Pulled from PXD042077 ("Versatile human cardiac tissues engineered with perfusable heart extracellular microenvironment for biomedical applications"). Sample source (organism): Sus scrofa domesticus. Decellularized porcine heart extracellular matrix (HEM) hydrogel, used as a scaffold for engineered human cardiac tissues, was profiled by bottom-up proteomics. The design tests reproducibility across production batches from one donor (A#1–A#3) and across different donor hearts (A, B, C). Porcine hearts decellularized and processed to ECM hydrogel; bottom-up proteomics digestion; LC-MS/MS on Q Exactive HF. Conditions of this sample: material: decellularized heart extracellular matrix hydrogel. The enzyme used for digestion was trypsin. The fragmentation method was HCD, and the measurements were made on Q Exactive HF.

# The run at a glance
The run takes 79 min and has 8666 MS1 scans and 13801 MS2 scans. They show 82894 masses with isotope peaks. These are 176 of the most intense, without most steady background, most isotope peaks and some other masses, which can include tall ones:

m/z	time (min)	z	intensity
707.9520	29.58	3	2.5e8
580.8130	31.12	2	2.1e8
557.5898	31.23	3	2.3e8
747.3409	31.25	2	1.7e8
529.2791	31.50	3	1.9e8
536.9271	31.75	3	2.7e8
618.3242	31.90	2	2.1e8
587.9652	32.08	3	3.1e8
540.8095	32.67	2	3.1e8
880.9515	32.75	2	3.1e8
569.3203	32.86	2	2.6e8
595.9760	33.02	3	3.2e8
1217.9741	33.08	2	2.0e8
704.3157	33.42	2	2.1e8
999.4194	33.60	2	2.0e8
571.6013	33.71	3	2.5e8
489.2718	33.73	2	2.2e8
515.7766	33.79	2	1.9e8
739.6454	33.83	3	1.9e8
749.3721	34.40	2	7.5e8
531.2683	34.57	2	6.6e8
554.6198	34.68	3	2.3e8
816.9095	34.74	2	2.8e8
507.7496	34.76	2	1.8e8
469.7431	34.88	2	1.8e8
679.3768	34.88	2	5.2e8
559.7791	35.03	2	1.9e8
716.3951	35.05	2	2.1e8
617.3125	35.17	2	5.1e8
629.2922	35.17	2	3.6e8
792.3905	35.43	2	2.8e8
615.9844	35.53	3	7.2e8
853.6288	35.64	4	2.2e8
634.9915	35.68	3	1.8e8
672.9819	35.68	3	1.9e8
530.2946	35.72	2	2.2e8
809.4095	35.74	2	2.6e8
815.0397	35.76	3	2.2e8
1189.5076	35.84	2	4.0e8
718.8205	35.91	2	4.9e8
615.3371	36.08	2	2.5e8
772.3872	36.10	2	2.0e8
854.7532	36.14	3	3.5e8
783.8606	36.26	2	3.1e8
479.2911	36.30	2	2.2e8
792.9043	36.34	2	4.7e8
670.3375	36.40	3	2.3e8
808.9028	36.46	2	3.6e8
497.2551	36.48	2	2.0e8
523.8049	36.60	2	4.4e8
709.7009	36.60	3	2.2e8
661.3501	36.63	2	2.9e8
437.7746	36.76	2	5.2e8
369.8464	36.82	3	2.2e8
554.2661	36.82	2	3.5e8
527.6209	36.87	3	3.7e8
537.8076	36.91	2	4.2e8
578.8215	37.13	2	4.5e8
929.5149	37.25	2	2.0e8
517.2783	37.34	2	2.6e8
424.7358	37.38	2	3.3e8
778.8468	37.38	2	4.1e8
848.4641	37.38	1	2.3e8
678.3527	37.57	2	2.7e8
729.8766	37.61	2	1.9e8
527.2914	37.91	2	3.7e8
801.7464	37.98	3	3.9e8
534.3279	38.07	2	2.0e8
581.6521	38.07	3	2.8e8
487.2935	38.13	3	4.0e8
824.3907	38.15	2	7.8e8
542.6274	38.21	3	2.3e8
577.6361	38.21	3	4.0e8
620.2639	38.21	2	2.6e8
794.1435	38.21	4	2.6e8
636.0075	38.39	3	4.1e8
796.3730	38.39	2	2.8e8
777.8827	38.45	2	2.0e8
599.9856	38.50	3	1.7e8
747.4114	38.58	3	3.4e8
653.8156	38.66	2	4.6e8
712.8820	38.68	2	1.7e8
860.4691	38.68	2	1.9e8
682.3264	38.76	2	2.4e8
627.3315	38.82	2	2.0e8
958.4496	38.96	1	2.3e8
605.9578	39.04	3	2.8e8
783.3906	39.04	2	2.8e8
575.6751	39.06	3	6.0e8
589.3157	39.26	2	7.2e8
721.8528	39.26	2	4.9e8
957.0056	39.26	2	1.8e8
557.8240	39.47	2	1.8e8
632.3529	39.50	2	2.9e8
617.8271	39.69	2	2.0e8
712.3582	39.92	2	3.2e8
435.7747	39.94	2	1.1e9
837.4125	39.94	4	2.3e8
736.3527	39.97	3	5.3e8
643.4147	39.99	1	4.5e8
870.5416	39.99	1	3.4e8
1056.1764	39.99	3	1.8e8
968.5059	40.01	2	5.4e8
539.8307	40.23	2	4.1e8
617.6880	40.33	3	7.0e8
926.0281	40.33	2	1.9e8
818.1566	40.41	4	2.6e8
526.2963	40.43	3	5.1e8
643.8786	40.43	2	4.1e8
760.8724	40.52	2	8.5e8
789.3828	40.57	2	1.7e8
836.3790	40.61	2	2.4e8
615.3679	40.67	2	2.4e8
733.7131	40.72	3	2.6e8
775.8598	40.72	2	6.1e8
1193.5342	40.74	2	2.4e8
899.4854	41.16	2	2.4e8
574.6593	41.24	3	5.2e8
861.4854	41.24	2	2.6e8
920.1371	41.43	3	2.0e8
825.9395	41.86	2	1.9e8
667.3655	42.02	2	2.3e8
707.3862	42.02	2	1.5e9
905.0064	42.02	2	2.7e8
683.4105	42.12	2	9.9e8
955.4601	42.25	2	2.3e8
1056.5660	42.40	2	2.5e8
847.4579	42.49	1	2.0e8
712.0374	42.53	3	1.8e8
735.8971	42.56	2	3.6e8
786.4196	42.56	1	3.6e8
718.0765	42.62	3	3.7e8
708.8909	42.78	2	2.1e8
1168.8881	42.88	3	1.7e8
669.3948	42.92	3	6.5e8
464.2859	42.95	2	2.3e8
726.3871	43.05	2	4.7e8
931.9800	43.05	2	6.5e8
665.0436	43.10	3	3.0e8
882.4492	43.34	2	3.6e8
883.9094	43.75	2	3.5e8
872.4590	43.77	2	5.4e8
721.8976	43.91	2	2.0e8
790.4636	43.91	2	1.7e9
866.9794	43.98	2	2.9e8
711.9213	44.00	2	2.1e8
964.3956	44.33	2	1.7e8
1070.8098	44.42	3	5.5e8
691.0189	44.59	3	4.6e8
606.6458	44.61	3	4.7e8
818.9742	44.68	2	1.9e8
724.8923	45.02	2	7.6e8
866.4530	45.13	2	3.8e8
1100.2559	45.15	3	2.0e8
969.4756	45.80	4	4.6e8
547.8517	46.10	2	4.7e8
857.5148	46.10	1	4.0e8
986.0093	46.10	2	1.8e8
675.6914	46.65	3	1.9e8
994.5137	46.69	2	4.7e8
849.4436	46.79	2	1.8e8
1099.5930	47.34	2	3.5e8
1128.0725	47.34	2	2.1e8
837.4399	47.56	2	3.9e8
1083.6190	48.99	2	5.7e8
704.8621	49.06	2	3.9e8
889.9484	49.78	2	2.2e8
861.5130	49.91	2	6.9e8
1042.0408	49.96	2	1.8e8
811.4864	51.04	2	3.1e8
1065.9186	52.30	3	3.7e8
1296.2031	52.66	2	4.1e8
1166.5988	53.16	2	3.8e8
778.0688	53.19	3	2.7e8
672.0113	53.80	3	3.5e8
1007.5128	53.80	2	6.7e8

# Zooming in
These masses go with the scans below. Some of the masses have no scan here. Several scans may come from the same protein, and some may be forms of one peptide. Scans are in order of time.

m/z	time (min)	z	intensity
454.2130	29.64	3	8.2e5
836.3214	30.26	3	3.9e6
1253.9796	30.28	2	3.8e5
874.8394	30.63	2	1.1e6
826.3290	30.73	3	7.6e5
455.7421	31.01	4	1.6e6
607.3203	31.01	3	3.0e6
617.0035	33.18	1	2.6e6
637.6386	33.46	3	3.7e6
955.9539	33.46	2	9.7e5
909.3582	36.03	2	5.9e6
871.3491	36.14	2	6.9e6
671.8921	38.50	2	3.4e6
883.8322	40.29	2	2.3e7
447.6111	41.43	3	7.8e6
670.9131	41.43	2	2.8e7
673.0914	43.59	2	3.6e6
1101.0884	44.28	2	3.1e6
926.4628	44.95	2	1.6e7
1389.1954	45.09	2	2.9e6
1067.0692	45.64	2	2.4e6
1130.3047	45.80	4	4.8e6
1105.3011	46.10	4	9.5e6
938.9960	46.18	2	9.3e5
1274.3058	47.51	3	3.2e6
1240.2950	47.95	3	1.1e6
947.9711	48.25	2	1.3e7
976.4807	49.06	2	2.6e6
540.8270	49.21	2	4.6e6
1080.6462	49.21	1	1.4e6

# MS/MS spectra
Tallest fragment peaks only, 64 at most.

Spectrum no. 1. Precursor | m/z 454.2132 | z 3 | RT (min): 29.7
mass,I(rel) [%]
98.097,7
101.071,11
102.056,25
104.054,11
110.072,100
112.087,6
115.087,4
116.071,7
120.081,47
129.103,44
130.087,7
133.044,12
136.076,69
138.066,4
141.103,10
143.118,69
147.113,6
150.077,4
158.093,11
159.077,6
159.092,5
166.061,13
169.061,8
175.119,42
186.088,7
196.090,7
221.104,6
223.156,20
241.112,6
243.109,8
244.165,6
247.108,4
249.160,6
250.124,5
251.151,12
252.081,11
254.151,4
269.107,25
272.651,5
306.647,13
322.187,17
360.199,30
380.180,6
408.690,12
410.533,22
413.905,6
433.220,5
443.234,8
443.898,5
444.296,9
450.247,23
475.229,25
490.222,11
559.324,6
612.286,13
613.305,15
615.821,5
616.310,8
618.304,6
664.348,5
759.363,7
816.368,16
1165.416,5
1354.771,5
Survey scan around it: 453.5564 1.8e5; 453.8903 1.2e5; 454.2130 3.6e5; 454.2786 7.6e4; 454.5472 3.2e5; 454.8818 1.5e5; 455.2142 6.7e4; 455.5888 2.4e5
Fragment matches: 101.071 [imm. Q]; 104.054 [imm. M]; 110.072 [imm. H]; 112.087 [imm. R-NH3]; 120.081 [imm. F]; 136.076 [imm. Y]; 158.093 [y1-NH3]; 175.119 [y1]; 186.088 [internal GQ]; 223.156 [internal HL-CO]; 241.112 [a2]; 251.151 [internal HL]; 269.107 [b2]; 306.647 [y5++]; 360.199 [y3]; 380.180 [y6++]; 408.690 [y7++]; 410.533 [y10+++]; 475.229 [y4]; 490.222 [y8++]; 612.286 [y5]; 816.368 [y7]
Best candidate: MHLYGFHDGQR (firm)
Source protein: Tenascin XB (TNXB, K7GRK7)

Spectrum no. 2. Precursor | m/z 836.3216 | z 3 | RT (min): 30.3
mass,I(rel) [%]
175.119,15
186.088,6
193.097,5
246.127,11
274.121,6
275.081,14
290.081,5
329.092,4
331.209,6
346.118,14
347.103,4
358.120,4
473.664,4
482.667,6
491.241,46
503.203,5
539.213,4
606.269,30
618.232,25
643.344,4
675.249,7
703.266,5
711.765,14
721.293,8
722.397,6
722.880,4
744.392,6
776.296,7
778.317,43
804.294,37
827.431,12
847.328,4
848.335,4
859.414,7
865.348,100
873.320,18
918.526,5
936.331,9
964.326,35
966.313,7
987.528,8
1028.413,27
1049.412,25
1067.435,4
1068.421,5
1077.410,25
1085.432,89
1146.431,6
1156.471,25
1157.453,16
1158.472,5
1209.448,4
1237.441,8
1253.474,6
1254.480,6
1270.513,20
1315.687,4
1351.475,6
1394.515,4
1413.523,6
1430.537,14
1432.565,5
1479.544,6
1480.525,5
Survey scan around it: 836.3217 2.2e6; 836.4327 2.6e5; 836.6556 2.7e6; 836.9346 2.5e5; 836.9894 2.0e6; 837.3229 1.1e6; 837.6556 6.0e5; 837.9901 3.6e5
Fragment matches: 175.119 [y1]; 186.088 [internal NA]; 246.127 [y4++]; 274.121 [internal C[Carbamidomethyl]I]; 275.081 [internal C[Carbamidomethyl]N]; 290.081 [internal C[Carbamidomethyl]E]; 329.092 [internal GEC[Carbamidomethyl]-H2O]; 331.209 [y3]; 346.118 [internal C[Carbamidomethyl]NA]; 347.103 [internal GEC[Carbamidomethyl]]; 473.664 [b8-H2O++]; 482.667 [b8++]; 491.241 [y4]; 503.203 [b4]; 539.213 [b9++]; 606.269 [y5]; 618.232 [b5]; 675.249 [b6]; 711.765 [b12++]; 721.293 [y6]; 776.296 [a7]; 778.317 [y7]; 804.294 [b7]; 865.348 [y8]; 936.331 [a8]; 964.326 [b8]; 1028.413 [y9]; 1049.412 [a9]; 1077.410 [b9]; 1085.432 [y10]; 1156.471 [y11]; 1209.448 [a10]; 1237.441 [b10]; 1270.513 [y12]; 1351.475 [b11]; 1413.523 [y13-NH3]; 1430.537 [y13]; 1479.544 [b13]
Best candidate: GRC[Carbamidomethyl]EDGEC[Carbamidomethyl]IC[Carbamidomethyl]NAGYSGDDC[Carbamidomethyl]GVR (firm)
Source protein: Tenascin XB (TNXB, K7GRK7)

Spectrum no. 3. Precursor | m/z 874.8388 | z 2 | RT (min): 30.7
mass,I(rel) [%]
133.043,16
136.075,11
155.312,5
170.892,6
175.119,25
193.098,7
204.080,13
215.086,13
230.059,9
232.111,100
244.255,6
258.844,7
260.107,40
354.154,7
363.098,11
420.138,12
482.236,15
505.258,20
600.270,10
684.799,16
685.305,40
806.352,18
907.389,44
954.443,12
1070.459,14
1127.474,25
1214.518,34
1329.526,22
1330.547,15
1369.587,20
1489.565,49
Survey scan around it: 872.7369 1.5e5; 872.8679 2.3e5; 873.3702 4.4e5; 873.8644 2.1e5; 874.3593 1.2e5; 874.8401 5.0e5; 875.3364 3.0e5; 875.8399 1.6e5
Fragment matches: 133.043 [a1]; 136.075 [imm. Y]; 175.119 [y1]; 232.111 [a2]; 260.107 [b2]; 363.098 [internal C[Carbamidomethyl]DS]; 420.138 [b3]; 505.258 [y4]; 806.352 [y7]; 907.389 [y8]; 1070.459 [y9]; 1127.474 [y10]; 1214.518 [y11]; 1329.526 [y12]; 1489.565 [y13]
Best candidate: C[Carbamidomethyl]VC[Carbamidomethyl]DSGYTGEDC[Carbamidomethyl]AVR (firm)
Source protein: Tenascin XB (TNXB, K7GRK7)

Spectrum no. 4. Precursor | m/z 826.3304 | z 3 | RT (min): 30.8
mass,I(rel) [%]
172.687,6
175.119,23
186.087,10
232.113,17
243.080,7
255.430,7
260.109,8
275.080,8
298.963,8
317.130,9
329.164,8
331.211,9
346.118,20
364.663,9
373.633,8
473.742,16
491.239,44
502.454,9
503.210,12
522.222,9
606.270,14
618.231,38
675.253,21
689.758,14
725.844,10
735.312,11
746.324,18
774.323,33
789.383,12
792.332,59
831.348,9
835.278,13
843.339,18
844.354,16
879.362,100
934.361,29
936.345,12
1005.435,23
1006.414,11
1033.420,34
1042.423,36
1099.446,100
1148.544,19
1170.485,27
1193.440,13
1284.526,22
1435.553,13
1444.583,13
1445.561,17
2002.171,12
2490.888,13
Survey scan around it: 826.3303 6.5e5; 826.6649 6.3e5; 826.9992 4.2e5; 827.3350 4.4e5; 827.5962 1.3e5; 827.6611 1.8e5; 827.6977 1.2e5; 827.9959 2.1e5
Fragment matches: 175.119 [y1]; 186.087 [internal NA]; 232.113 [internal VC[Carbamidomethyl]-CO]; 260.109 [internal VC[Carbamidomethyl]]; 275.080 [internal C[Carbamidomethyl]N]; 317.130 [internal GVC[Carbamidomethyl]]; 331.211 [y3]; 346.118 [internal C[Carbamidomethyl]NA]; 491.239 [y4]; 503.210 [b4]; 606.270 [y5]; 618.231 [b5]; 675.253 [b6]; 689.758 [b12++]; 735.312 [y6]; 746.324 [a7]; 774.323 [b7]; 792.332 [y7]; 843.339 [b15++]; 879.362 [y8]; 934.361 [b8]; 936.345 [b17++]; 1033.420 [b9]; 1042.423 [y9]; 1099.446 [y10]; 1170.485 [y11]; 1193.440 [b10]; 1284.526 [y12]; 1435.553 [b13]; 1444.583 [y13]
Best candidate: GRC[Carbamidomethyl]EN[Deamidated]GVC[Carbamidomethyl]VC[Carbamidomethyl]NAGYSGEDC[Carbamidomethyl]GVR (firm)
Source protein: Tenascin XB (TNXB, K7GRK7)

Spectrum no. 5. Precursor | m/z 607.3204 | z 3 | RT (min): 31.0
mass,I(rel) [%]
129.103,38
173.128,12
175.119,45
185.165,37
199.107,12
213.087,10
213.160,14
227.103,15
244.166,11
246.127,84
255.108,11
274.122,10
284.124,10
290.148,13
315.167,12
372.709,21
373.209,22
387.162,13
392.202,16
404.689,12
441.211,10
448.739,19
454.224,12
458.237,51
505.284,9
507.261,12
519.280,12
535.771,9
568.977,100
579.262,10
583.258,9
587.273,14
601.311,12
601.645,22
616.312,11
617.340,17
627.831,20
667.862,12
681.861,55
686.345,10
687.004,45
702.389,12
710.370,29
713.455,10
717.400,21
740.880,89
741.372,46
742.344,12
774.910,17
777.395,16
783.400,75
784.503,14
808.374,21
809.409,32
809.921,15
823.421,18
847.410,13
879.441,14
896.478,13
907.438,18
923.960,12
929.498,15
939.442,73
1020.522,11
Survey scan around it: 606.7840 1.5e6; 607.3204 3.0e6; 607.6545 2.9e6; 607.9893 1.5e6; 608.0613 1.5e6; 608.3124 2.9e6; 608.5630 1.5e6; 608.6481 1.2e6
Fragment matches: 175.119 [y1]; 255.108 [b2-NH3]; 284.124 [internal EGP]; 387.162 [b3]; 392.202 [y7++]; 404.689 [b7-NH3++]; 441.211 [y4-NH3]; 448.739 [y8++]; 454.224 [b8-NH3++]; 458.237 [y4]; 519.280 [b9++]; 568.977 [y15+++]; 583.258 [b5-NH3]; 587.273 [y5]; 601.311 [prec-H2O+++]; 601.645 [prec-NH3+++]; 617.340 [b11++]; 681.861 [b12++]; 686.345 [y6]; 710.370 [b13++]; 717.400 [y13++]; 774.910 [y14++]; 783.400 [y7]; 808.374 [b7-NH3]; 823.421 [b15++]; 896.478 [y8]; 907.438 [b8-NH3]; 1020.522 [b9-NH3]
Best candidate: DRDGRPQVLPVEGPER (firm)
Source protein: Tenascin XB (TNXB, K7GRK7)

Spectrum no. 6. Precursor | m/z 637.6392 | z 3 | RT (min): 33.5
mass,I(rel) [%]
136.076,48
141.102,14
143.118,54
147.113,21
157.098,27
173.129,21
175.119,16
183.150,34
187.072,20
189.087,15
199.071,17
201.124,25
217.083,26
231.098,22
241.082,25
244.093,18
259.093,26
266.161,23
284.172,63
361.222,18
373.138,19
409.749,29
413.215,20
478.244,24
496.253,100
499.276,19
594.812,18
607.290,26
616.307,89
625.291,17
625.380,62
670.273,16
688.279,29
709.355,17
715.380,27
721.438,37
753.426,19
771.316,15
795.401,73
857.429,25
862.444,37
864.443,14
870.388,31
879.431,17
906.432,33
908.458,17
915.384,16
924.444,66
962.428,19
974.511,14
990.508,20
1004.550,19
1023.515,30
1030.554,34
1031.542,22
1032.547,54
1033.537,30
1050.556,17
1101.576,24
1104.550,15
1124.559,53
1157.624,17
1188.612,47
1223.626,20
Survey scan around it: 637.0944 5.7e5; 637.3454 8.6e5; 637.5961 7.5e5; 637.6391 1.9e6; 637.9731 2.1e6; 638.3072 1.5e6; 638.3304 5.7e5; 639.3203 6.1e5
Fragment matches: 147.113 [y1]; 157.098 [b2]; 244.093 [internal GGE]; 266.161 [y2-H2O]; 284.172 [y2]; 373.138 [internal GGEE]; 478.244 [y4-H2O]; 496.253 [y4]; 607.290 [y5-H2O]; 625.291 [y5]; 670.273 [b7-H2O]; 688.279 [b7]; 795.401 [y7]; 870.388 [b9-H2O]; 924.444 [y8]; 1023.515 [y9]; 1124.559 [y10]; 1223.626 [y11]
Best candidate: VGGEESEVTVEGLEPDHK (firm)
Source protein: Tenascin XB (TNXB, K7GRK7)

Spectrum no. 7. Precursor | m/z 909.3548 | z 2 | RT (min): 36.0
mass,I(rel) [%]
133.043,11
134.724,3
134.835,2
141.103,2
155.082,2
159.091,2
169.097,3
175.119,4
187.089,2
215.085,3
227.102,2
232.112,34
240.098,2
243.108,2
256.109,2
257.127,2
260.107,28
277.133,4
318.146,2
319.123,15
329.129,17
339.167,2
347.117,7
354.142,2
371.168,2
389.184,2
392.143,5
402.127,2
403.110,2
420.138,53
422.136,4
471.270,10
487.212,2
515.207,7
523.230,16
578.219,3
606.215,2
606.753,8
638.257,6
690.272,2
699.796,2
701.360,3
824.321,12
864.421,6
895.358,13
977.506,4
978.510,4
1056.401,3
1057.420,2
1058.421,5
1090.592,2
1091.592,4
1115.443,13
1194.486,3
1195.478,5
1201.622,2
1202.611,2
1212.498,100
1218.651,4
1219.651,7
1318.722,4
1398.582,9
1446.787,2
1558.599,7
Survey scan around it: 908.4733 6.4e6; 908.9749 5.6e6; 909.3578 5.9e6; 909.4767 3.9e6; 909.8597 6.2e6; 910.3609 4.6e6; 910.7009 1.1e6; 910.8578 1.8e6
Fragment matches: 133.043 [a1]; 155.082 [internal PG]; 159.091 [imm. W]; 175.119 [y1]; 232.112 [a2]; 260.107 [b2]; 318.146 [internal PGY]; 319.123 [internal C[Carbamidomethyl]W-CO]; 347.117 [internal C[Carbamidomethyl]W]; 389.184 [internal PGYA]; 392.143 [a3]; 402.127 [b3-H2O]; 420.138 [b3]; 523.230 [y4]; 578.219 [a4]; 606.215 [b4]; 606.753 [y11++]; 638.257 [y5]; 699.796 [y12++]; 824.321 [y7]; 895.358 [y8]; 1058.421 [y9]; 1115.443 [y10]; 1194.486 [y11-H2O]; 1195.478 [y11-NH3]; 1212.498 [y11]; 1398.582 [y12]; 1558.599 [y13]
Best candidate: C[Carbamidomethyl]VC[Carbamidomethyl]WPGYAGEDC[Carbamidomethyl]STR (firm)
Source protein: Tenascin XB (TNXB, K7GRK7)
Apparently also in the isolation window: GGQQQVQLLYTEPGAAR (2+), giving 243.108 [b3]; 371.168 [b4]; 471.270 [y5]; 701.360 [y7]; 864.421 [y8]; 977.506 [y9]; 1090.592 [y10]; 1218.651 [y11]

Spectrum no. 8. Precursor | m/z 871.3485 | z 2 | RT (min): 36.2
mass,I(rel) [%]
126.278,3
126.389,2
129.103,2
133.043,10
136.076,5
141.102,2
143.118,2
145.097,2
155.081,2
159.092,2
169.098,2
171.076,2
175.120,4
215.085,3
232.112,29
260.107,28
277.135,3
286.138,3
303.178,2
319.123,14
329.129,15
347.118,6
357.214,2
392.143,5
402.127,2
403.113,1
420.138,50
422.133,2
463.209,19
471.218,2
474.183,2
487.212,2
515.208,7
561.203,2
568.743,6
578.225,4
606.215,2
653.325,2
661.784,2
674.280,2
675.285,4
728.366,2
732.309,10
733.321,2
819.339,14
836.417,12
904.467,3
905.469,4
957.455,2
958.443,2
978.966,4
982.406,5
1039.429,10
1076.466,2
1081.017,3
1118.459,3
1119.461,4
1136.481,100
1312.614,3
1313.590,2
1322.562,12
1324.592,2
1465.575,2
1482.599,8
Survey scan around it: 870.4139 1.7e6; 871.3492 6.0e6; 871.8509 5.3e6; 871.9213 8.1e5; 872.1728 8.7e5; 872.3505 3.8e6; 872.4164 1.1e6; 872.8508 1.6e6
Fragment matches: 133.043 [a1]; 136.076 [imm. Y]; 155.081 [internal PG]; 159.092 [imm. W]; 175.120 [y1]; 232.112 [a2]; 260.107 [b2]; 303.178 [y3]; 319.123 [internal C[Carbamidomethyl]W-CO]; 347.118 [internal C[Carbamidomethyl]W]; 392.143 [a3]; 402.127 [b3-H2O]; 420.138 [b3]; 463.209 [y4]; 561.203 [y5-NH3]; 568.743 [y11++]; 578.225 [a4]; 606.215 [b4]; 661.784 [y12++]; 675.285 [y6]; 732.309 [y7]; 819.339 [y8]; 982.406 [y9]; 1039.429 [y10]; 1118.459 [y11-H2O]; 1119.461 [y11-NH3]; 1136.481 [y11]; 1322.562 [y12]; 1465.575 [y13-NH3]; 1482.599 [y13]
Best candidate: C[Carbamidomethyl]VC[Carbamidomethyl]WPGYSGPDC[Carbamidomethyl]GAR (firm)
Source protein: Tenascin XB (TNXB, K7GRK7)

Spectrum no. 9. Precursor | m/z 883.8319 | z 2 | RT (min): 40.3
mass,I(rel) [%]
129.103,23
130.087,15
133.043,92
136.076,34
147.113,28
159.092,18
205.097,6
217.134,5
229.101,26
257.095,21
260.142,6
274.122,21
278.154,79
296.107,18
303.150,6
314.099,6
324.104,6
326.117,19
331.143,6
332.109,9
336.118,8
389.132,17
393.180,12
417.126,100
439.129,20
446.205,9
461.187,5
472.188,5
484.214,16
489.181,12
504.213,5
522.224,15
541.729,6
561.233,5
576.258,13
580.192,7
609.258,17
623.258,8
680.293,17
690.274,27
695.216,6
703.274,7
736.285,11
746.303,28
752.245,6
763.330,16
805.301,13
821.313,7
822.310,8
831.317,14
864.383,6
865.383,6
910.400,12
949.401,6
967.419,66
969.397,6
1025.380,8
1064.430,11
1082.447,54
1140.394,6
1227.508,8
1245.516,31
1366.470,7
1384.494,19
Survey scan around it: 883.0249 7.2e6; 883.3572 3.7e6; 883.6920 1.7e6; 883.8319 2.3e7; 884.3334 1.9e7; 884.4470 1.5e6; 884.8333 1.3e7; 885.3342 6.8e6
Fragment matches: no assignments
Best candidate: no confident match

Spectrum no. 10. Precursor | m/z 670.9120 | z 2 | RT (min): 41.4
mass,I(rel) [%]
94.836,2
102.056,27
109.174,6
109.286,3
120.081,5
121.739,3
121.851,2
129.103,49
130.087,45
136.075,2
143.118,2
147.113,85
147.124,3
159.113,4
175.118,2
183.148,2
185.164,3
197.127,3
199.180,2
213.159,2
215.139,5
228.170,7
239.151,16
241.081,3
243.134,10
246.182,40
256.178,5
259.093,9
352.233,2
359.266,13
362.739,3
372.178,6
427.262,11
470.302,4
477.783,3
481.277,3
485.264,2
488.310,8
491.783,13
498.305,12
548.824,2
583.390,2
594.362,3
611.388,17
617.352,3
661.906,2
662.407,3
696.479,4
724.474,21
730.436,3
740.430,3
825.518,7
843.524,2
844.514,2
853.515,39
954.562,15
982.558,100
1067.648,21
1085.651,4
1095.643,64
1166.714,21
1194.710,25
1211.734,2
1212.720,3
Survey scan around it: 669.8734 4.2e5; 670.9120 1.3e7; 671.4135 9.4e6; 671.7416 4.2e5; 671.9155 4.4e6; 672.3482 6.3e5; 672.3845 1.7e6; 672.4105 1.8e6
Fragment matches: 102.056 [imm. E]; 129.103 [y1-H2O]; 130.087 [y1-NH3]; 147.113 [y1]; 185.164 [internal LV-CO]; 213.159 [internal LV]; 215.139 [internal LE-CO]; 228.170 [y2-H2O]; 239.151 [b2-NH3]; 241.081 [internal EE-H2O]; 243.134 [internal LE]; 246.182 [y2]; 256.178 [b2]; 259.093 [internal EE]; 352.233 [b3-NH3]; 359.266 [y3]; 362.739 [b6++]; 372.178 [internal LEE]; 427.262 [b7++]; 470.302 [y4-H2O]; 477.783 [y8-H2O++]; 481.277 [b4-NH3]; 485.264 [internal EILE]; 488.310 [y4]; 491.783 [b8++]; 498.305 [b4]; 583.390 [a5]; 594.362 [b5-NH3]; 611.388 [b5]; 617.352 [y5]; 661.906 [prec-H2O++]; 662.407 [prec-H2O++ isotope]; 696.479 [a6]; 724.474 [b6]; 730.436 [y6]; 825.518 [a7]; 843.524 [y7]; 853.515 [b7]; 954.562 [a8]; 982.558 [b8]; 1067.648 [a9]; 1085.651 [y9]; 1095.643 [b9]; 1166.714 [a10]; 1194.710 [b10]
Best candidate: VRLEILEELVK (firm)
Source protein: Tenascin XB (TNXB, K7GRK7)

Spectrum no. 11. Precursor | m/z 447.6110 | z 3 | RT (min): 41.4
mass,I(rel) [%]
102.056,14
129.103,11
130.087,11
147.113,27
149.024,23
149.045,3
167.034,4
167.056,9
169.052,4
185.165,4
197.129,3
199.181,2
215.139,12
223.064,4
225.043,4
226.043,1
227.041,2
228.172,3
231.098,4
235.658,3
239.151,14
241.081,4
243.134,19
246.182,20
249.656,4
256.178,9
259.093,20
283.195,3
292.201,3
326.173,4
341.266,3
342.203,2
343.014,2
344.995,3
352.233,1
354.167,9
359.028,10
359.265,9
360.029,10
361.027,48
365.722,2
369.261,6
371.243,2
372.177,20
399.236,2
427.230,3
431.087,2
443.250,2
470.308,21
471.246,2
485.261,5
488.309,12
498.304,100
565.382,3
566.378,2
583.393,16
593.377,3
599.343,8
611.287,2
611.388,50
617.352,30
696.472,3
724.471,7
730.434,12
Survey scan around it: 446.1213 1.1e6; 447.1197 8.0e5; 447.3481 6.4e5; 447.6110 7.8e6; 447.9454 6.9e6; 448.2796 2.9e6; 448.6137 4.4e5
The same neutral mass as scan 10, in a different charge state and at about the same time. Shared peaks include scan 10's b5, b6, y1, y2, y3, y4, y5 and y6.
Fragment matches: 102.056 [imm. E]; 129.103 [y1-H2O]; 130.087 [y1-NH3]; 147.113 [y1]; 215.139 [internal LE-CO]; 228.172 [y2-H2O]; 231.098 [internal EE-CO]; 239.151 [b2-NH3]; 241.081 [internal EE-H2O]; 243.134 [internal LE]; 246.182 [y2]; 249.656 [b4++]; 256.178 [b2]; 259.093 [internal EE]; 341.266 [a3]; 342.203 [internal ELV]; 352.233 [b3-NH3]; 354.167 [internal LEE-H2O]; 359.265 [y3]; 365.722 [y6++]; 369.261 [b3]; 372.177 [internal LEE]; 399.236 [internal RLE]; 470.308 [a4]; 471.246 [internal EELV]; 485.261 [internal EILE]; 488.309 [y4]; 498.304 [b4]; 583.393 [a5]; 593.377 [b5-H2O]; 599.343 [y5-H2O]; 611.388 [b5]; 617.352 [y5]; 724.471 [b6]; 730.434 [y6]
Best candidate: VRLEILEELVK (firm)
Source protein: Tenascin XB (TNXB, K7GRK7)

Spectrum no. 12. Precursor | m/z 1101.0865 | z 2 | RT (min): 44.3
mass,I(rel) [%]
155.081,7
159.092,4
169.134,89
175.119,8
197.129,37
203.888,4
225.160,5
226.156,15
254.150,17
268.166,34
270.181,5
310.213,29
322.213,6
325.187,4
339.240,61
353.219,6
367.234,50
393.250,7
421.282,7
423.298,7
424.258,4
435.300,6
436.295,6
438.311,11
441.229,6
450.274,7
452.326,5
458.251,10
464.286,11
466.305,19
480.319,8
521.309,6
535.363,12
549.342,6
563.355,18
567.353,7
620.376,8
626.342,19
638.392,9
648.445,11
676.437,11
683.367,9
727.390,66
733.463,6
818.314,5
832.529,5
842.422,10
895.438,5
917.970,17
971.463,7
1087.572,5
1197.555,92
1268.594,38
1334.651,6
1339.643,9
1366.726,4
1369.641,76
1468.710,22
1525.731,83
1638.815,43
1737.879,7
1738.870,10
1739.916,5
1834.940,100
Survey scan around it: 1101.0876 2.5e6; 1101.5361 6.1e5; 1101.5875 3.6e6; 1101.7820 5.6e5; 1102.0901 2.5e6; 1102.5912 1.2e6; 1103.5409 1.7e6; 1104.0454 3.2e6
Fragment matches: 155.081 [internal GP]; 159.092 [imm. W]; 169.134 [internal PV-CO]; 175.119 [y1]; 197.129 [internal PV]; 254.150 [internal GPV]; 268.166 [b3]; 270.181 [internal VLG]; 310.213 [internal PVL]; 339.240 [a4]; 367.234 [b4]; 393.250 [internal PVPV]; 436.295 [a5]; 441.229 [y3-NH3]; 458.251 [y3]; 464.286 [b5]; 466.305 [internal PVLGV]; 535.363 [a6]; 563.355 [b6]; 567.353 [internal PVLGVT]; 626.342 [y5]; 648.445 [a7]; 676.437 [b7]; 727.390 [y6]; 733.463 [b8]; 832.529 [b9]; 842.422 [y7]; 917.970 [y17++]; 971.463 [y8]; 1197.555 [y10]; 1268.594 [y11]; 1369.641 [y12]; 1468.710 [y13]; 1525.731 [y14]; 1638.815 [y15]; 1737.879 [y16]; 1738.870 [y16 isotope]; 1834.940 [y17]
Best candidate: LGPVPVLGVTAPEEDTPAPWR (firm)
Source protein: Tenascin XB (TNXB, K7GRK7)

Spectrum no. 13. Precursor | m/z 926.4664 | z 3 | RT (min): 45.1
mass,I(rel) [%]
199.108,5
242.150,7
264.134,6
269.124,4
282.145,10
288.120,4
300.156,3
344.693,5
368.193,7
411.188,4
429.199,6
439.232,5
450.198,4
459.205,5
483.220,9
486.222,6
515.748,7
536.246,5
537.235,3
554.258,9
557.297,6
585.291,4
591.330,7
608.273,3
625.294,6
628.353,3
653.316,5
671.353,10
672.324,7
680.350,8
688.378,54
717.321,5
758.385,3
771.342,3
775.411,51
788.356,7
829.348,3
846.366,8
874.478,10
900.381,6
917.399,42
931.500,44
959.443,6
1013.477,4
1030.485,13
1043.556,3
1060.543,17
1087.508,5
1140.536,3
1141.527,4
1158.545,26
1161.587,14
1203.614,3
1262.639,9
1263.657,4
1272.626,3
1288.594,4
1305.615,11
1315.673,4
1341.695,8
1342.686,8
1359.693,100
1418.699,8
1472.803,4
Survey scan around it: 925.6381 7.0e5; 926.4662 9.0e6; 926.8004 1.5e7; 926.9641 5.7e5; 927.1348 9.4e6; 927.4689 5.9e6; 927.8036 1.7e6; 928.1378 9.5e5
Fragment matches: 199.108 [internal PT]; 242.150 [internal IQ]; 264.134 [internal SPP-H2O]; 269.124 [internal PGN]; 282.145 [internal SPP]; 288.120 [internal TEG]; 300.156 [internal PTT]; 344.693 [y6++]; 368.193 [internal PGNV]; 429.199 [internal PTTE]; 439.232 [b5]; 483.220 [internal PGNVD]; 486.222 [internal PTTEG]; 536.246 [b6-H2O]; 537.235 [b6-NH3]; 554.258 [b6]; 585.291 [internal PTTEGV]; 591.330 [y5]; 608.273 [b7-NH3]; 625.294 [b7]; 671.353 [y6-NH3]; 680.350 [y13++]; 688.378 [y6]; 758.385 [y7-NH3]; 775.411 [y7]; 788.356 [b8]; 874.478 [y8]; 900.381 [b9-NH3]; 917.399 [b9]; 931.500 [y9]; 1030.485 [b10]; 1060.543 [y10]; 1140.536 [b11-H2O]; 1141.527 [b11-NH3]; 1158.545 [b11]; 1161.587 [y11]; 1262.639 [y12]; 1288.594 [b12-NH3]; 1305.615 [b12]; 1359.693 [y13]; 1418.699 [b13]
Best candidate: APGNVDAYEIQFIPTTEGVSPPFTAR (firm)
Source protein: Tenascin XB (TNXB, K7GRK7)

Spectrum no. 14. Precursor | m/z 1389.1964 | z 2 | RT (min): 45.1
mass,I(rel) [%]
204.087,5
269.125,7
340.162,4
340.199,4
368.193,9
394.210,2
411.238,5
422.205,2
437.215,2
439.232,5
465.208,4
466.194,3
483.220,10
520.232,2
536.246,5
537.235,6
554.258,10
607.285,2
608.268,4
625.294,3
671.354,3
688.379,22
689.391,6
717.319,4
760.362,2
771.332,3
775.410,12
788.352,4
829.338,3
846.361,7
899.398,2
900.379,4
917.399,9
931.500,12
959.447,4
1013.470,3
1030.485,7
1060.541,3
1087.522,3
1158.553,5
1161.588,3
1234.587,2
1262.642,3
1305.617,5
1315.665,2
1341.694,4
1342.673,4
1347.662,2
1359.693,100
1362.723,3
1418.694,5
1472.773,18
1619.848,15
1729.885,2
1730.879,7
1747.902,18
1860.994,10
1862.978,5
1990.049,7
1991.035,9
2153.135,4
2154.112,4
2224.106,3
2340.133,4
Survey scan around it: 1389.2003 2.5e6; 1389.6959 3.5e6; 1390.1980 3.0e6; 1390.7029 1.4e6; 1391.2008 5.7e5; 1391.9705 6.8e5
Same neutral mass as scan 13, at another charge and at about the same time. Recurring here: that scan's b13, y6, y7, y9, y10, y11, y12 and y13.
Fragment matches: 269.125 [internal PGN]; 340.162 [b4]; 368.193 [internal PGNV]; 411.238 [a5]; 422.205 [b5-NH3]; 439.232 [b5]; 483.220 [internal PGNVD]; 536.246 [b6-H2O]; 537.235 [b6-NH3]; 554.258 [b6]; 607.285 [b7-H2O]; 608.268 [b7-NH3]; 625.294 [b7]; 671.354 [y6-NH3]; 688.379 [y6]; 760.362 [a8]; 771.332 [b8-NH3]; 775.410 [y7]; 788.352 [b8]; 899.398 [b9-H2O]; 900.379 [b9-NH3]; 917.399 [b9]; 931.500 [y9]; 1013.470 [b10-NH3]; 1030.485 [b10]; 1060.541 [y10]; 1158.553 [b11]; 1161.588 [y11]; 1262.642 [y12]; 1305.617 [b12]; 1341.694 [y13-H2O]; 1342.673 [y13-NH3]; 1359.693 [y13]; 1418.694 [b13]; 1472.773 [y14]; 1619.848 [y15]; 1729.885 [y16-H2O]; 1730.879 [y16-NH3]; 1747.902 [y16]; 1860.994 [y17]; 1990.049 [y18]; 2224.106 [y20]
Best candidate: APGNVDAYEIQFIPTTEGVSPPFTAR (firm)
Source protein: Tenascin XB (TNXB, K7GRK7)

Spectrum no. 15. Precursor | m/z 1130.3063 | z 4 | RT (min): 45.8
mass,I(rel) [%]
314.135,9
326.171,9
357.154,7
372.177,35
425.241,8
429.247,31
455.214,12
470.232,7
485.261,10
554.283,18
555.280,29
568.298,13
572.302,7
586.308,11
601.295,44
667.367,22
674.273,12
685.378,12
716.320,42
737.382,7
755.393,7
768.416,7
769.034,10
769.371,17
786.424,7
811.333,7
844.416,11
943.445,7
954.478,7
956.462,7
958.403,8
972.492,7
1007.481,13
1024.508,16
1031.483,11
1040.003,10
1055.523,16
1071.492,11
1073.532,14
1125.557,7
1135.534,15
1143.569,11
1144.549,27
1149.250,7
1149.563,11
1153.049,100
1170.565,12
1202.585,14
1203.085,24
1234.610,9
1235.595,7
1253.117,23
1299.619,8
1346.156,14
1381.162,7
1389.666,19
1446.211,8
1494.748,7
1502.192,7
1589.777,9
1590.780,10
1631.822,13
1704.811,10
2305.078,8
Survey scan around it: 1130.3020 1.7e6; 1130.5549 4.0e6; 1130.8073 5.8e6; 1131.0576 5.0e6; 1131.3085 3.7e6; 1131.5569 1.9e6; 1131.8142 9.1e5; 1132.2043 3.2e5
Fragment matches: 314.135 [internal PES]; 326.171 [internal VPE]; 372.177 [b3]; 429.247 [y4]; 485.261 [b4]; 555.280 [internal PESLQ]; 568.298 [b5-H2O]; 586.308 [b5]; 601.295 [y6]; 667.367 [b6-H2O]; 685.378 [b6]; 716.320 [y7]; 768.416 [b7-H2O]; 769.034 [y20+++]; 769.371 [y20+++ isotope]; 786.424 [b7]; 844.416 [y8]; 954.478 [b9-H2O]; 972.492 [b9]; 1007.481 [y9]; 1031.483 [y18-NH3++]; 1040.003 [y18++]; 1055.523 [b10-H2O]; 1073.532 [b10]; 1135.534 [y10]; 1153.049 [y20++]; 1202.585 [y21++]; 1203.085 [y21++ isotope]; 1234.610 [y11]; 1253.117 [y22++]; 1346.156 [y23++]; 1381.162 [y24-NH3++]; 1389.666 [y24++]; 1446.211 [y25++]; 1494.748 [y13]; 1631.822 [y14]; 2305.078 [y20]
Best candidate: LEELTVTDATPESLQLSWTVPEGQFDHFLVQYKN[Deamidated]GDGQPK (firm)
Source protein: Tenascin XB (TNXB, K7GRK7)

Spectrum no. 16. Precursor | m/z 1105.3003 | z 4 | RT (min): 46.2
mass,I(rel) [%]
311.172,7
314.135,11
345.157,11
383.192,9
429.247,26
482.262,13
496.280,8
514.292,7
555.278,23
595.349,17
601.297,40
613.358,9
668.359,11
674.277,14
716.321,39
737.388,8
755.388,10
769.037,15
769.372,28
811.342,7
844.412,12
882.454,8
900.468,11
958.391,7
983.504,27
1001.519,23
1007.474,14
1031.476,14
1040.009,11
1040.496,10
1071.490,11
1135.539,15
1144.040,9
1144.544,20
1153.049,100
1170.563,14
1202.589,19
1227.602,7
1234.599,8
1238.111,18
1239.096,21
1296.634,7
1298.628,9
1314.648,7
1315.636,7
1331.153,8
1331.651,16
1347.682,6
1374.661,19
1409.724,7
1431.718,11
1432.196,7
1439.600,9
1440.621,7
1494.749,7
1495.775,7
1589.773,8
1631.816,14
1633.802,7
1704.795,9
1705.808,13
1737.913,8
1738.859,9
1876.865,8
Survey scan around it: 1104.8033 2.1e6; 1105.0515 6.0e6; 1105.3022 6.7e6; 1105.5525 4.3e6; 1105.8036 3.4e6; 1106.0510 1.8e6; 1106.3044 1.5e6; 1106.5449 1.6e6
Fragment matches: 314.135 [internal PES]; 345.157 [internal SWA]; 383.192 [internal VPEG]; 429.247 [y4]; 496.280 [b5-H2O]; 514.292 [b5]; 555.278 [internal PESLQ]; 595.349 [b6-H2O]; 601.297 [y6]; 613.358 [b6]; 668.359 [internal PESLQL]; 674.277 [internal PEGQFD]; 716.321 [y7]; 769.037 [y20+++]; 769.372 [y20+++ isotope]; 844.412 [y8]; 882.454 [b9-H2O]; 900.468 [b9]; 983.504 [b10-H2O]; 1001.519 [b10]; 1007.474 [y9]; 1031.476 [y18-NH3++]; 1040.009 [y18++]; 1135.539 [y10]; 1144.040 [y20-H2O++]; 1144.544 [y20-NH3++]; 1153.049 [y20++]; 1202.589 [y21++]; 1227.602 [b12]; 1234.599 [y11]; 1238.111 [y22++]; 1296.634 [b13-H2O]; 1314.648 [b13]; 1331.153 [y23++]; 1331.651 [y23++ isotope]; 1347.682 [y12]; 1374.661 [y24++]; 1409.724 [b14-H2O]; 1494.749 [y13]; 1631.816 [y14]; 1737.913 [b17-H2O]; 1738.859 [b17-NH3]; 1876.865 [y16-NH3]
Best candidate: LGELTVTDATPESLQLSWAVPEGQFDHFLVQYKN[Deamidated]GDGQPK as its M+2 isotope (good)
Source protein: Tenascin XB (TNXB, K7GRK7)

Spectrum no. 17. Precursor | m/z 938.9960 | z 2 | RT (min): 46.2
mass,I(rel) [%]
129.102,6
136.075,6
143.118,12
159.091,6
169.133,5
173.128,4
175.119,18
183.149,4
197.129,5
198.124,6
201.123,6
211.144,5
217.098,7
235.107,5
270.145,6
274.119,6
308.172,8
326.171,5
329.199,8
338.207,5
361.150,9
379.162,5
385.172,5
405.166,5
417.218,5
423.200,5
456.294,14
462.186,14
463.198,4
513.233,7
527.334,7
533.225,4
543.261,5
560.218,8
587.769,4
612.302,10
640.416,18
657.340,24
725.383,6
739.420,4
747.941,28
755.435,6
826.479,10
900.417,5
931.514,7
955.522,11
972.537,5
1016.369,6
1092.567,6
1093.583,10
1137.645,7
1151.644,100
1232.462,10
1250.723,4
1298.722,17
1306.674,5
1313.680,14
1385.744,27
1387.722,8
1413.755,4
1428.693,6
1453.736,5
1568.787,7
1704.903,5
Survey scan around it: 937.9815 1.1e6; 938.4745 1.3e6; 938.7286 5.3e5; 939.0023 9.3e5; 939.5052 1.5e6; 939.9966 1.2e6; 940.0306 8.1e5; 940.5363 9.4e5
Fragment matches: 169.133 [internal PV-CO]; 173.128 [internal SL-CO]; 175.119 [y1]; 183.149 [internal PI-CO]; 197.129 [internal PV]; 201.123 [internal SL]; 211.144 [internal PI]; 217.098 [internal SF-H2O]; 235.107 [internal SF]; 274.119 [b3-H2O]; 326.171 [internal PVE]; 361.150 [b4-H2O]; 379.162 [b4]; 456.294 [y4]; 527.334 [y5]; 640.416 [y6]; 755.435 [y7]; 826.479 [y8]; 955.522 [y9]; 1151.644 [y11]; 1298.722 [y12]; 1385.744 [y13]
Best candidate: GSFSLSFPVEADLAPIAR (firm)
Source protein: Alpha-2-macroglobulin (A2M, A0A8D1JCS4)

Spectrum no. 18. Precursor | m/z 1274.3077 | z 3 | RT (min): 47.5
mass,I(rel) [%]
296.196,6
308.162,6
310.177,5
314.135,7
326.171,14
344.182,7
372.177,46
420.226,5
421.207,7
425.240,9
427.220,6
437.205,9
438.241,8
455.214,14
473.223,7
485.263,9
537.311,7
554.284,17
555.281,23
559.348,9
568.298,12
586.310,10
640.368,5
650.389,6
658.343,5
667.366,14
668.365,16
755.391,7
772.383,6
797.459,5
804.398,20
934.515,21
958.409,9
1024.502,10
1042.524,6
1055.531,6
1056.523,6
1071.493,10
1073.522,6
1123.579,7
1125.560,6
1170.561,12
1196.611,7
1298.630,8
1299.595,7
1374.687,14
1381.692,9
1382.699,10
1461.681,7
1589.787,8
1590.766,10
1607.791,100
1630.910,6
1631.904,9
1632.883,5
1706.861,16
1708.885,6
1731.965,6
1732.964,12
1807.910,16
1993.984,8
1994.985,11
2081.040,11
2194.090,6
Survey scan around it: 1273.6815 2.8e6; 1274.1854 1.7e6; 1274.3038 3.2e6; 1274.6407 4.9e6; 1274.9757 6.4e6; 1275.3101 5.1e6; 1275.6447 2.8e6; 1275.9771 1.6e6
Relative to scan 15, this peptide measures about 697.29 Da lighter. Recurring here: scan 15's b3, b4 and b5. Shifted by that mass: scan 15's y10 to 438.241 (y3 here), y11 to 537.311 (y4 here), y13 to 797.459 (y6 here), y14 to 934.515 (y7 here), y20 to 1607.791 (y13 here).
Fragment matches: 308.162 [internal VPE-H2O]; 310.177 [y2]; 314.135 [internal PES]; 326.171 [internal VPE]; 344.182 [a3]; 372.177 [b3]; 420.226 [y3-H2O]; 421.207 [y3-NH3]; 427.220 [internal PESL]; 438.241 [y3]; 473.223 [internal EELT]; 485.263 [b4]; 537.311 [y4]; 555.281 [internal PESLQ]; 568.298 [b5-H2O]; 586.310 [b5]; 650.389 [y5]; 667.366 [b6-H2O]; 668.365 [internal PESLQL]; 797.459 [y6]; 804.398 [y13++]; 934.515 [y7]; 1055.531 [b10-H2O]; 1196.611 [y9]; 1374.687 [y23++]; 1381.692 [y11]; 1382.699 [y11 isotope]; 1589.787 [y13-H2O]; 1590.766 [y13-NH3]; 1607.791 [y13]; 1706.861 [y14]; 1807.910 [y15]; 1993.984 [y16]; 1994.985 [y16 isotope]; 2081.040 [y17]; 2194.090 [y18]
Best candidate: LEELTVTDATPESLQLSWTVPEGQFDHFLVQYK (firm)
Source protein: Tenascin XB (TNXB, K7GRK7)

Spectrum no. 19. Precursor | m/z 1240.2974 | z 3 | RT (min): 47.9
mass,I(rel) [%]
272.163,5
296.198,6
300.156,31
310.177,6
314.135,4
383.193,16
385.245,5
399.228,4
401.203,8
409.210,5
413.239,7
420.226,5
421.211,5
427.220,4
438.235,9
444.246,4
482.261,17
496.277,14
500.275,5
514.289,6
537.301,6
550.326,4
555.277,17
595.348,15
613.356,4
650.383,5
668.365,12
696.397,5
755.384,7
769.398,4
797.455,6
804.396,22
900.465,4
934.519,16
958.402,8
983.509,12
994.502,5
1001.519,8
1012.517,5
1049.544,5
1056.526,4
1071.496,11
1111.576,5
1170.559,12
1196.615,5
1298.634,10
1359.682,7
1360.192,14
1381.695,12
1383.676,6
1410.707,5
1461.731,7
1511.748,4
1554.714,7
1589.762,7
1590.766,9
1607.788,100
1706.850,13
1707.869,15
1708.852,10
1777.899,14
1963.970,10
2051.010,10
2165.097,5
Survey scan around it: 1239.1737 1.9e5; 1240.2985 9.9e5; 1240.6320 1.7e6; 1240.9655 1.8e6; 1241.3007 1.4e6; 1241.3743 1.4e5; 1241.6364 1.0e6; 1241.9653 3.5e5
Fragment matches: 272.163 [a3]; 300.156 [b3]; 310.177 [y2]; 314.135 [internal PES]; 383.193 [internal VPEG]; 385.245 [a4]; 399.228 [y6++]; 401.203 [internal GELT]; 413.239 [b4]; 420.226 [y3-H2O]; 421.211 [y3-NH3]; 427.220 [internal PESL]; 438.235 [y3]; 496.277 [b5-H2O]; 514.289 [b5]; 537.301 [y4]; 555.277 [internal PESLQ]; 595.348 [b6-H2O]; 613.356 [b6]; 650.383 [y5]; 668.365 [internal PESLQL]; 696.397 [b7-H2O]; 797.455 [y6]; 804.396 [y13++]; 900.465 [b9]; 934.519 [y7]; 983.509 [b10-H2O]; 1001.519 [b10]; 1049.544 [y8]; 1196.615 [y9]; 1359.682 [y23++]; 1360.192 [y23++ isotope]; 1381.695 [y11]; 1461.731 [b27++]; 1589.762 [y13-H2O]; 1590.766 [y13-NH3]; 1607.788 [y13]; 1706.850 [y14]; 1777.899 [y15]; 1963.970 [y16]; 2051.010 [y17]
Best candidate: LGELTVTDATPESLQLSWAVPEGQFDHFLVQYK (firm)
Source protein: Tenascin XB (TNXB, K7GRK7)

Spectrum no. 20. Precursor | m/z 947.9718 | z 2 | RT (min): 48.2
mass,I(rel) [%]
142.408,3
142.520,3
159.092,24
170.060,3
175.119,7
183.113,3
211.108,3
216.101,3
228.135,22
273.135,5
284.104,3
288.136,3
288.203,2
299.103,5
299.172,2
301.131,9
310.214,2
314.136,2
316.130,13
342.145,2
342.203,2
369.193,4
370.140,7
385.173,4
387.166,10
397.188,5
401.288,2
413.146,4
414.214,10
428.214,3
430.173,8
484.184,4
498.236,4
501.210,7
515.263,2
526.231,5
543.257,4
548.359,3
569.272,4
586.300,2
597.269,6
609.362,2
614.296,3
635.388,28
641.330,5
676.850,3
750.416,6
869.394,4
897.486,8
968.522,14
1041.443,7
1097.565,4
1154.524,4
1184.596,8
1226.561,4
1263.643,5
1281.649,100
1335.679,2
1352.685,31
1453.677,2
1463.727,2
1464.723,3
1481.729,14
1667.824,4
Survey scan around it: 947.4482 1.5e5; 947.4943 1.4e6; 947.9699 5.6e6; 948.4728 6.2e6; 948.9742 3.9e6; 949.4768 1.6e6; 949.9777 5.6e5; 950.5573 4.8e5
Fragment matches: 159.092 [imm. W]; 175.119 [y1]; 211.108 [b2-NH3]; 228.135 [b2]; 273.135 [internal NW-CO]; 288.136 [internal WE-CO]; 288.203 [y2]; 301.131 [internal NW]; 314.136 [internal PSE]; 316.130 [internal WE]; 385.173 [internal EAPS]; 387.166 [internal WEA]; 397.188 [b3-NH3]; 401.288 [y3]; 414.214 [b3]; 430.173 [internal NWE]; 501.210 [internal NWEA]; 515.263 [a4]; 526.231 [b4-NH3]; 543.257 [b4]; 548.359 [y4]; 586.300 [a5]; 597.269 [b5-NH3]; 614.296 [b5]; 635.388 [y5]; 641.330 [y11++]; 676.850 [y12++]; 750.416 [y6]; 897.486 [y7]; 968.522 [y8]; 1097.565 [y9]; 1184.596 [y10]; 1263.643 [y11-H2O]; 1281.649 [y11]; 1352.685 [y12]; 1463.727 [y13-H2O]; 1464.723 [y13-H2O isotope]; 1481.729 [y13]; 1667.824 [y14]
Best candidate: LNWEAPSEAFDSFLLR (firm)
Source protein: Tenascin XB (TNXB, K7GRK7)
Apparently also in the isolation window: LTILDLALGDSGQYVC[Carbamidomethyl]R (2+), giving 869.394 [y7]; 1041.443 [y9]; 1154.524 [y10]; 1453.677 [y13]

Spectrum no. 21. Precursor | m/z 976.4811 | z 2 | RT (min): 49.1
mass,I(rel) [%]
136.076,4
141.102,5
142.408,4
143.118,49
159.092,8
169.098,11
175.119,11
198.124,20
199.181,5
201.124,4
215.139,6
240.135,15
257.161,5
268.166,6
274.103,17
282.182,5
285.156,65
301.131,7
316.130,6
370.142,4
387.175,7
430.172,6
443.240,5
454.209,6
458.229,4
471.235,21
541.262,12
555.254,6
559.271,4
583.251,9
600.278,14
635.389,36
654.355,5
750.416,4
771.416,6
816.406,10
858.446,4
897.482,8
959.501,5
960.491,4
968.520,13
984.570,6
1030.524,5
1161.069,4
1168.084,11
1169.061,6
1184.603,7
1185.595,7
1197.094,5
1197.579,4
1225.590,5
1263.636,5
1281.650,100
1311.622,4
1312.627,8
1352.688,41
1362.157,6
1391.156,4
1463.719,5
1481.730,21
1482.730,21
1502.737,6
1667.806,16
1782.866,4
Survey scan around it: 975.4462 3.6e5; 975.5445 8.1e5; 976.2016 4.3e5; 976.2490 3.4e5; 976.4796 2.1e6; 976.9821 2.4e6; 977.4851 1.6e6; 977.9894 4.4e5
Against scan 20, the neutral mass is about 57.02 Da heavier. Shared peaks include scan 20's y6, y7, y8, y10, y11, y12, y13 and y14. Moved by the same mass: scan 20's b2 to 285.156, b3 to 471.235, b4 to 600.278.
Fragment matches: 141.102 [internal AP-CO]; 143.118 [a1]; 159.092 [imm. W]; 169.098 [internal AP]; 175.119 [y1]; 257.161 [a2]; 285.156 [b2]; 301.131 [internal NW]; 316.130 [internal WE]; 430.172 [internal NWE]; 443.240 [a3]; 454.209 [b3-NH3]; 471.235 [b3]; 583.251 [b4-NH3]; 600.278 [b4]; 635.389 [y5]; 750.416 [y6]; 897.482 [y7]; 968.520 [y8]; 1184.603 [y10]; 1263.636 [y11-H2O]; 1281.650 [y11]; 1352.688 [y12]; 1463.719 [y13-H2O]; 1481.730 [y13]; 1482.730 [y13 isotope]; 1667.806 [y14]
Best candidate: [Carbamidomethyl]-LNWEAPSEAFDSFLLR (fair)
Source protein: Tenascin XB (TNXB, K7GRK7), if the peptide is right

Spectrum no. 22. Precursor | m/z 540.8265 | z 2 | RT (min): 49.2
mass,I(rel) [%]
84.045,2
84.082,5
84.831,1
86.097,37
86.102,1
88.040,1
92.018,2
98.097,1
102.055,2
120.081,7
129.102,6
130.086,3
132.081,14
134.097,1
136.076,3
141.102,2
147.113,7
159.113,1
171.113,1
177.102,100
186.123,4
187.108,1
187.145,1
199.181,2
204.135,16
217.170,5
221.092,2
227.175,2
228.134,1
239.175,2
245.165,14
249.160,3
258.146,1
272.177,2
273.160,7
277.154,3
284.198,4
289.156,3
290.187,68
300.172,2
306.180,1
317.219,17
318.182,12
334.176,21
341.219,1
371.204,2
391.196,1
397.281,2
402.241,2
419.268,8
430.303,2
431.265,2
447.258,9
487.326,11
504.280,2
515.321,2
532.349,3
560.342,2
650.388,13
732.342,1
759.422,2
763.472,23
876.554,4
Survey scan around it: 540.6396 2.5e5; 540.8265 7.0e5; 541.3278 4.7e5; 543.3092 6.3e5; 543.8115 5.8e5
Fragment matches: 84.082 [imm. K-NH3]; 86.097 [imm. L/I]; 120.081 [imm. F]; 129.102 [y1-H2O]; 130.086 [y1-NH3]; 136.076 [imm. Y]; 147.113 [y1]; 171.113 [internal GL]; 177.102 [a1]; 186.123 [y2-H2O]; 187.108 [y2-NH3]; 199.181 [internal LL-CO]; 204.135 [y2]; 221.092 [internal YG]; 227.175 [internal LL]; 249.160 [internal LY-CO]; 277.154 [internal LY]; 284.198 [internal GLL]; 290.187 [a2]; 300.172 [b2-H2O]; 317.219 [y3]; 318.182 [b2]; 334.176 [internal LYG]; 341.219 [internal GLLG]; 430.303 [y4]; 431.265 [b3]; 447.258 [internal LLYG]; 487.326 [y5]; 650.388 [y6]; 763.472 [y7]; 876.554 [y8]
Best candidate: [Carbamidomethyl]-FLLYGLLGK (good)
Source protein: Tenascin XB (TNXB, K7GRK7)

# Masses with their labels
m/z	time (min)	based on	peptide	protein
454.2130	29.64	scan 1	MHLYGFHDGQR	TNXB
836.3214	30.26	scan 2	GRC[Carbamidomethyl]EDGEC[Carbamidomethyl]IC[Carbamidomethyl]NAGYSGDDC[Carbamidomethyl]GVR	TNXB
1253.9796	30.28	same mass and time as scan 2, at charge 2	GRC[Carbamidomethyl]EDGEC[Carbamidomethyl]IC[Carbamidomethyl]NAGYSGDDC[Carbamidomethyl]GVR	TNXB
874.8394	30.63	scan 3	C[Carbamidomethyl]VC[Carbamidomethyl]DSGYTGEDC[Carbamidomethyl]AVR	TNXB
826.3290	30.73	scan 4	GRC[Carbamidomethyl]EN[Deamidated]GVC[Carbamidomethyl]VC[Carbamidomethyl]NAGYSGEDC[Carbamidomethyl]GVR	TNXB
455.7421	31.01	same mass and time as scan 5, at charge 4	DRDGRPQVLPVEGPER	TNXB
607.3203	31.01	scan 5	DRDGRPQVLPVEGPER	TNXB
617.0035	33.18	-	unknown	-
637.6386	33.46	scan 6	VGGEESEVTVEGLEPDHK	TNXB
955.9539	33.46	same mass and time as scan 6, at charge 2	VGGEESEVTVEGLEPDHK	TNXB
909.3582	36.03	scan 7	C[Carbamidomethyl]VC[Carbamidomethyl]WPGYAGEDC[Carbamidomethyl]STR	TNXB
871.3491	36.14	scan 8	C[Carbamidomethyl]VC[Carbamidomethyl]WPGYSGPDC[Carbamidomethyl]GAR	TNXB
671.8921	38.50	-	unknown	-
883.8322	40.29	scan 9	unknown	-
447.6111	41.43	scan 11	VRLEILEELVK	TNXB
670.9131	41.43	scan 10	VRLEILEELVK	TNXB
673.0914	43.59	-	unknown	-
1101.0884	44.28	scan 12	LGPVPVLGVTAPEEDTPAPWR	TNXB
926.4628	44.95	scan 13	APGNVDAYEIQFIPTTEGVSPPFTAR	TNXB
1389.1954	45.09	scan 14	APGNVDAYEIQFIPTTEGVSPPFTAR	TNXB
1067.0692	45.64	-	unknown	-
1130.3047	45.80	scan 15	LEELTVTDATPESLQLSWTVPEGQFDHFLVQYKN[Deamidated]GDGQPK	TNXB
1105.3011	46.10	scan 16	LGELTVTDATPESLQLSWAVPEGQFDHFLVQYKN[Deamidated]GDGQPK as its M+2 isotope	TNXB
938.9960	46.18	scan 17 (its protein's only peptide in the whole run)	GSFSLSFPVEADLAPIAR	A2M (rests on one peptide)
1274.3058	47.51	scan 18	LEELTVTDATPESLQLSWTVPEGQFDHFLVQYK	TNXB
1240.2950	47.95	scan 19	LGELTVTDATPESLQLSWAVPEGQFDHFLVQYK	TNXB
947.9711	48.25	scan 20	LNWEAPSEAFDSFLLR	TNXB
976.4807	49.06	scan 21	[Carbamidomethyl]-LNWEAPSEAFDSFLLR (uncertain)	TNXB, if the peptide is right
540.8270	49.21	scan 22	[Carbamidomethyl]-FLLYGLLGK	TNXB
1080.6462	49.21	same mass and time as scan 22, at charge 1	[Carbamidomethyl]-FLLYGLLGK	TNXB

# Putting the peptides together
- Scans 1, 2, 3, 4, 5, 6, 7, 8, 10, 11, 12, 13, 14, 15, 16, 18, 19, 20 and 22: 17 peptides of Tenascin XB (TNXB, K7GRK7). These scans cover residues 98-108, 257-271, 350-364, 374-395, 412-426, 436-457, 765-790, 1187-1202, 1739-1747, 1992-2031, 2164-2174, 2200-2239, 2460-2477, 3558-3578 and 3706-3721 of its 4277 residues. Scan 21 may belong here too.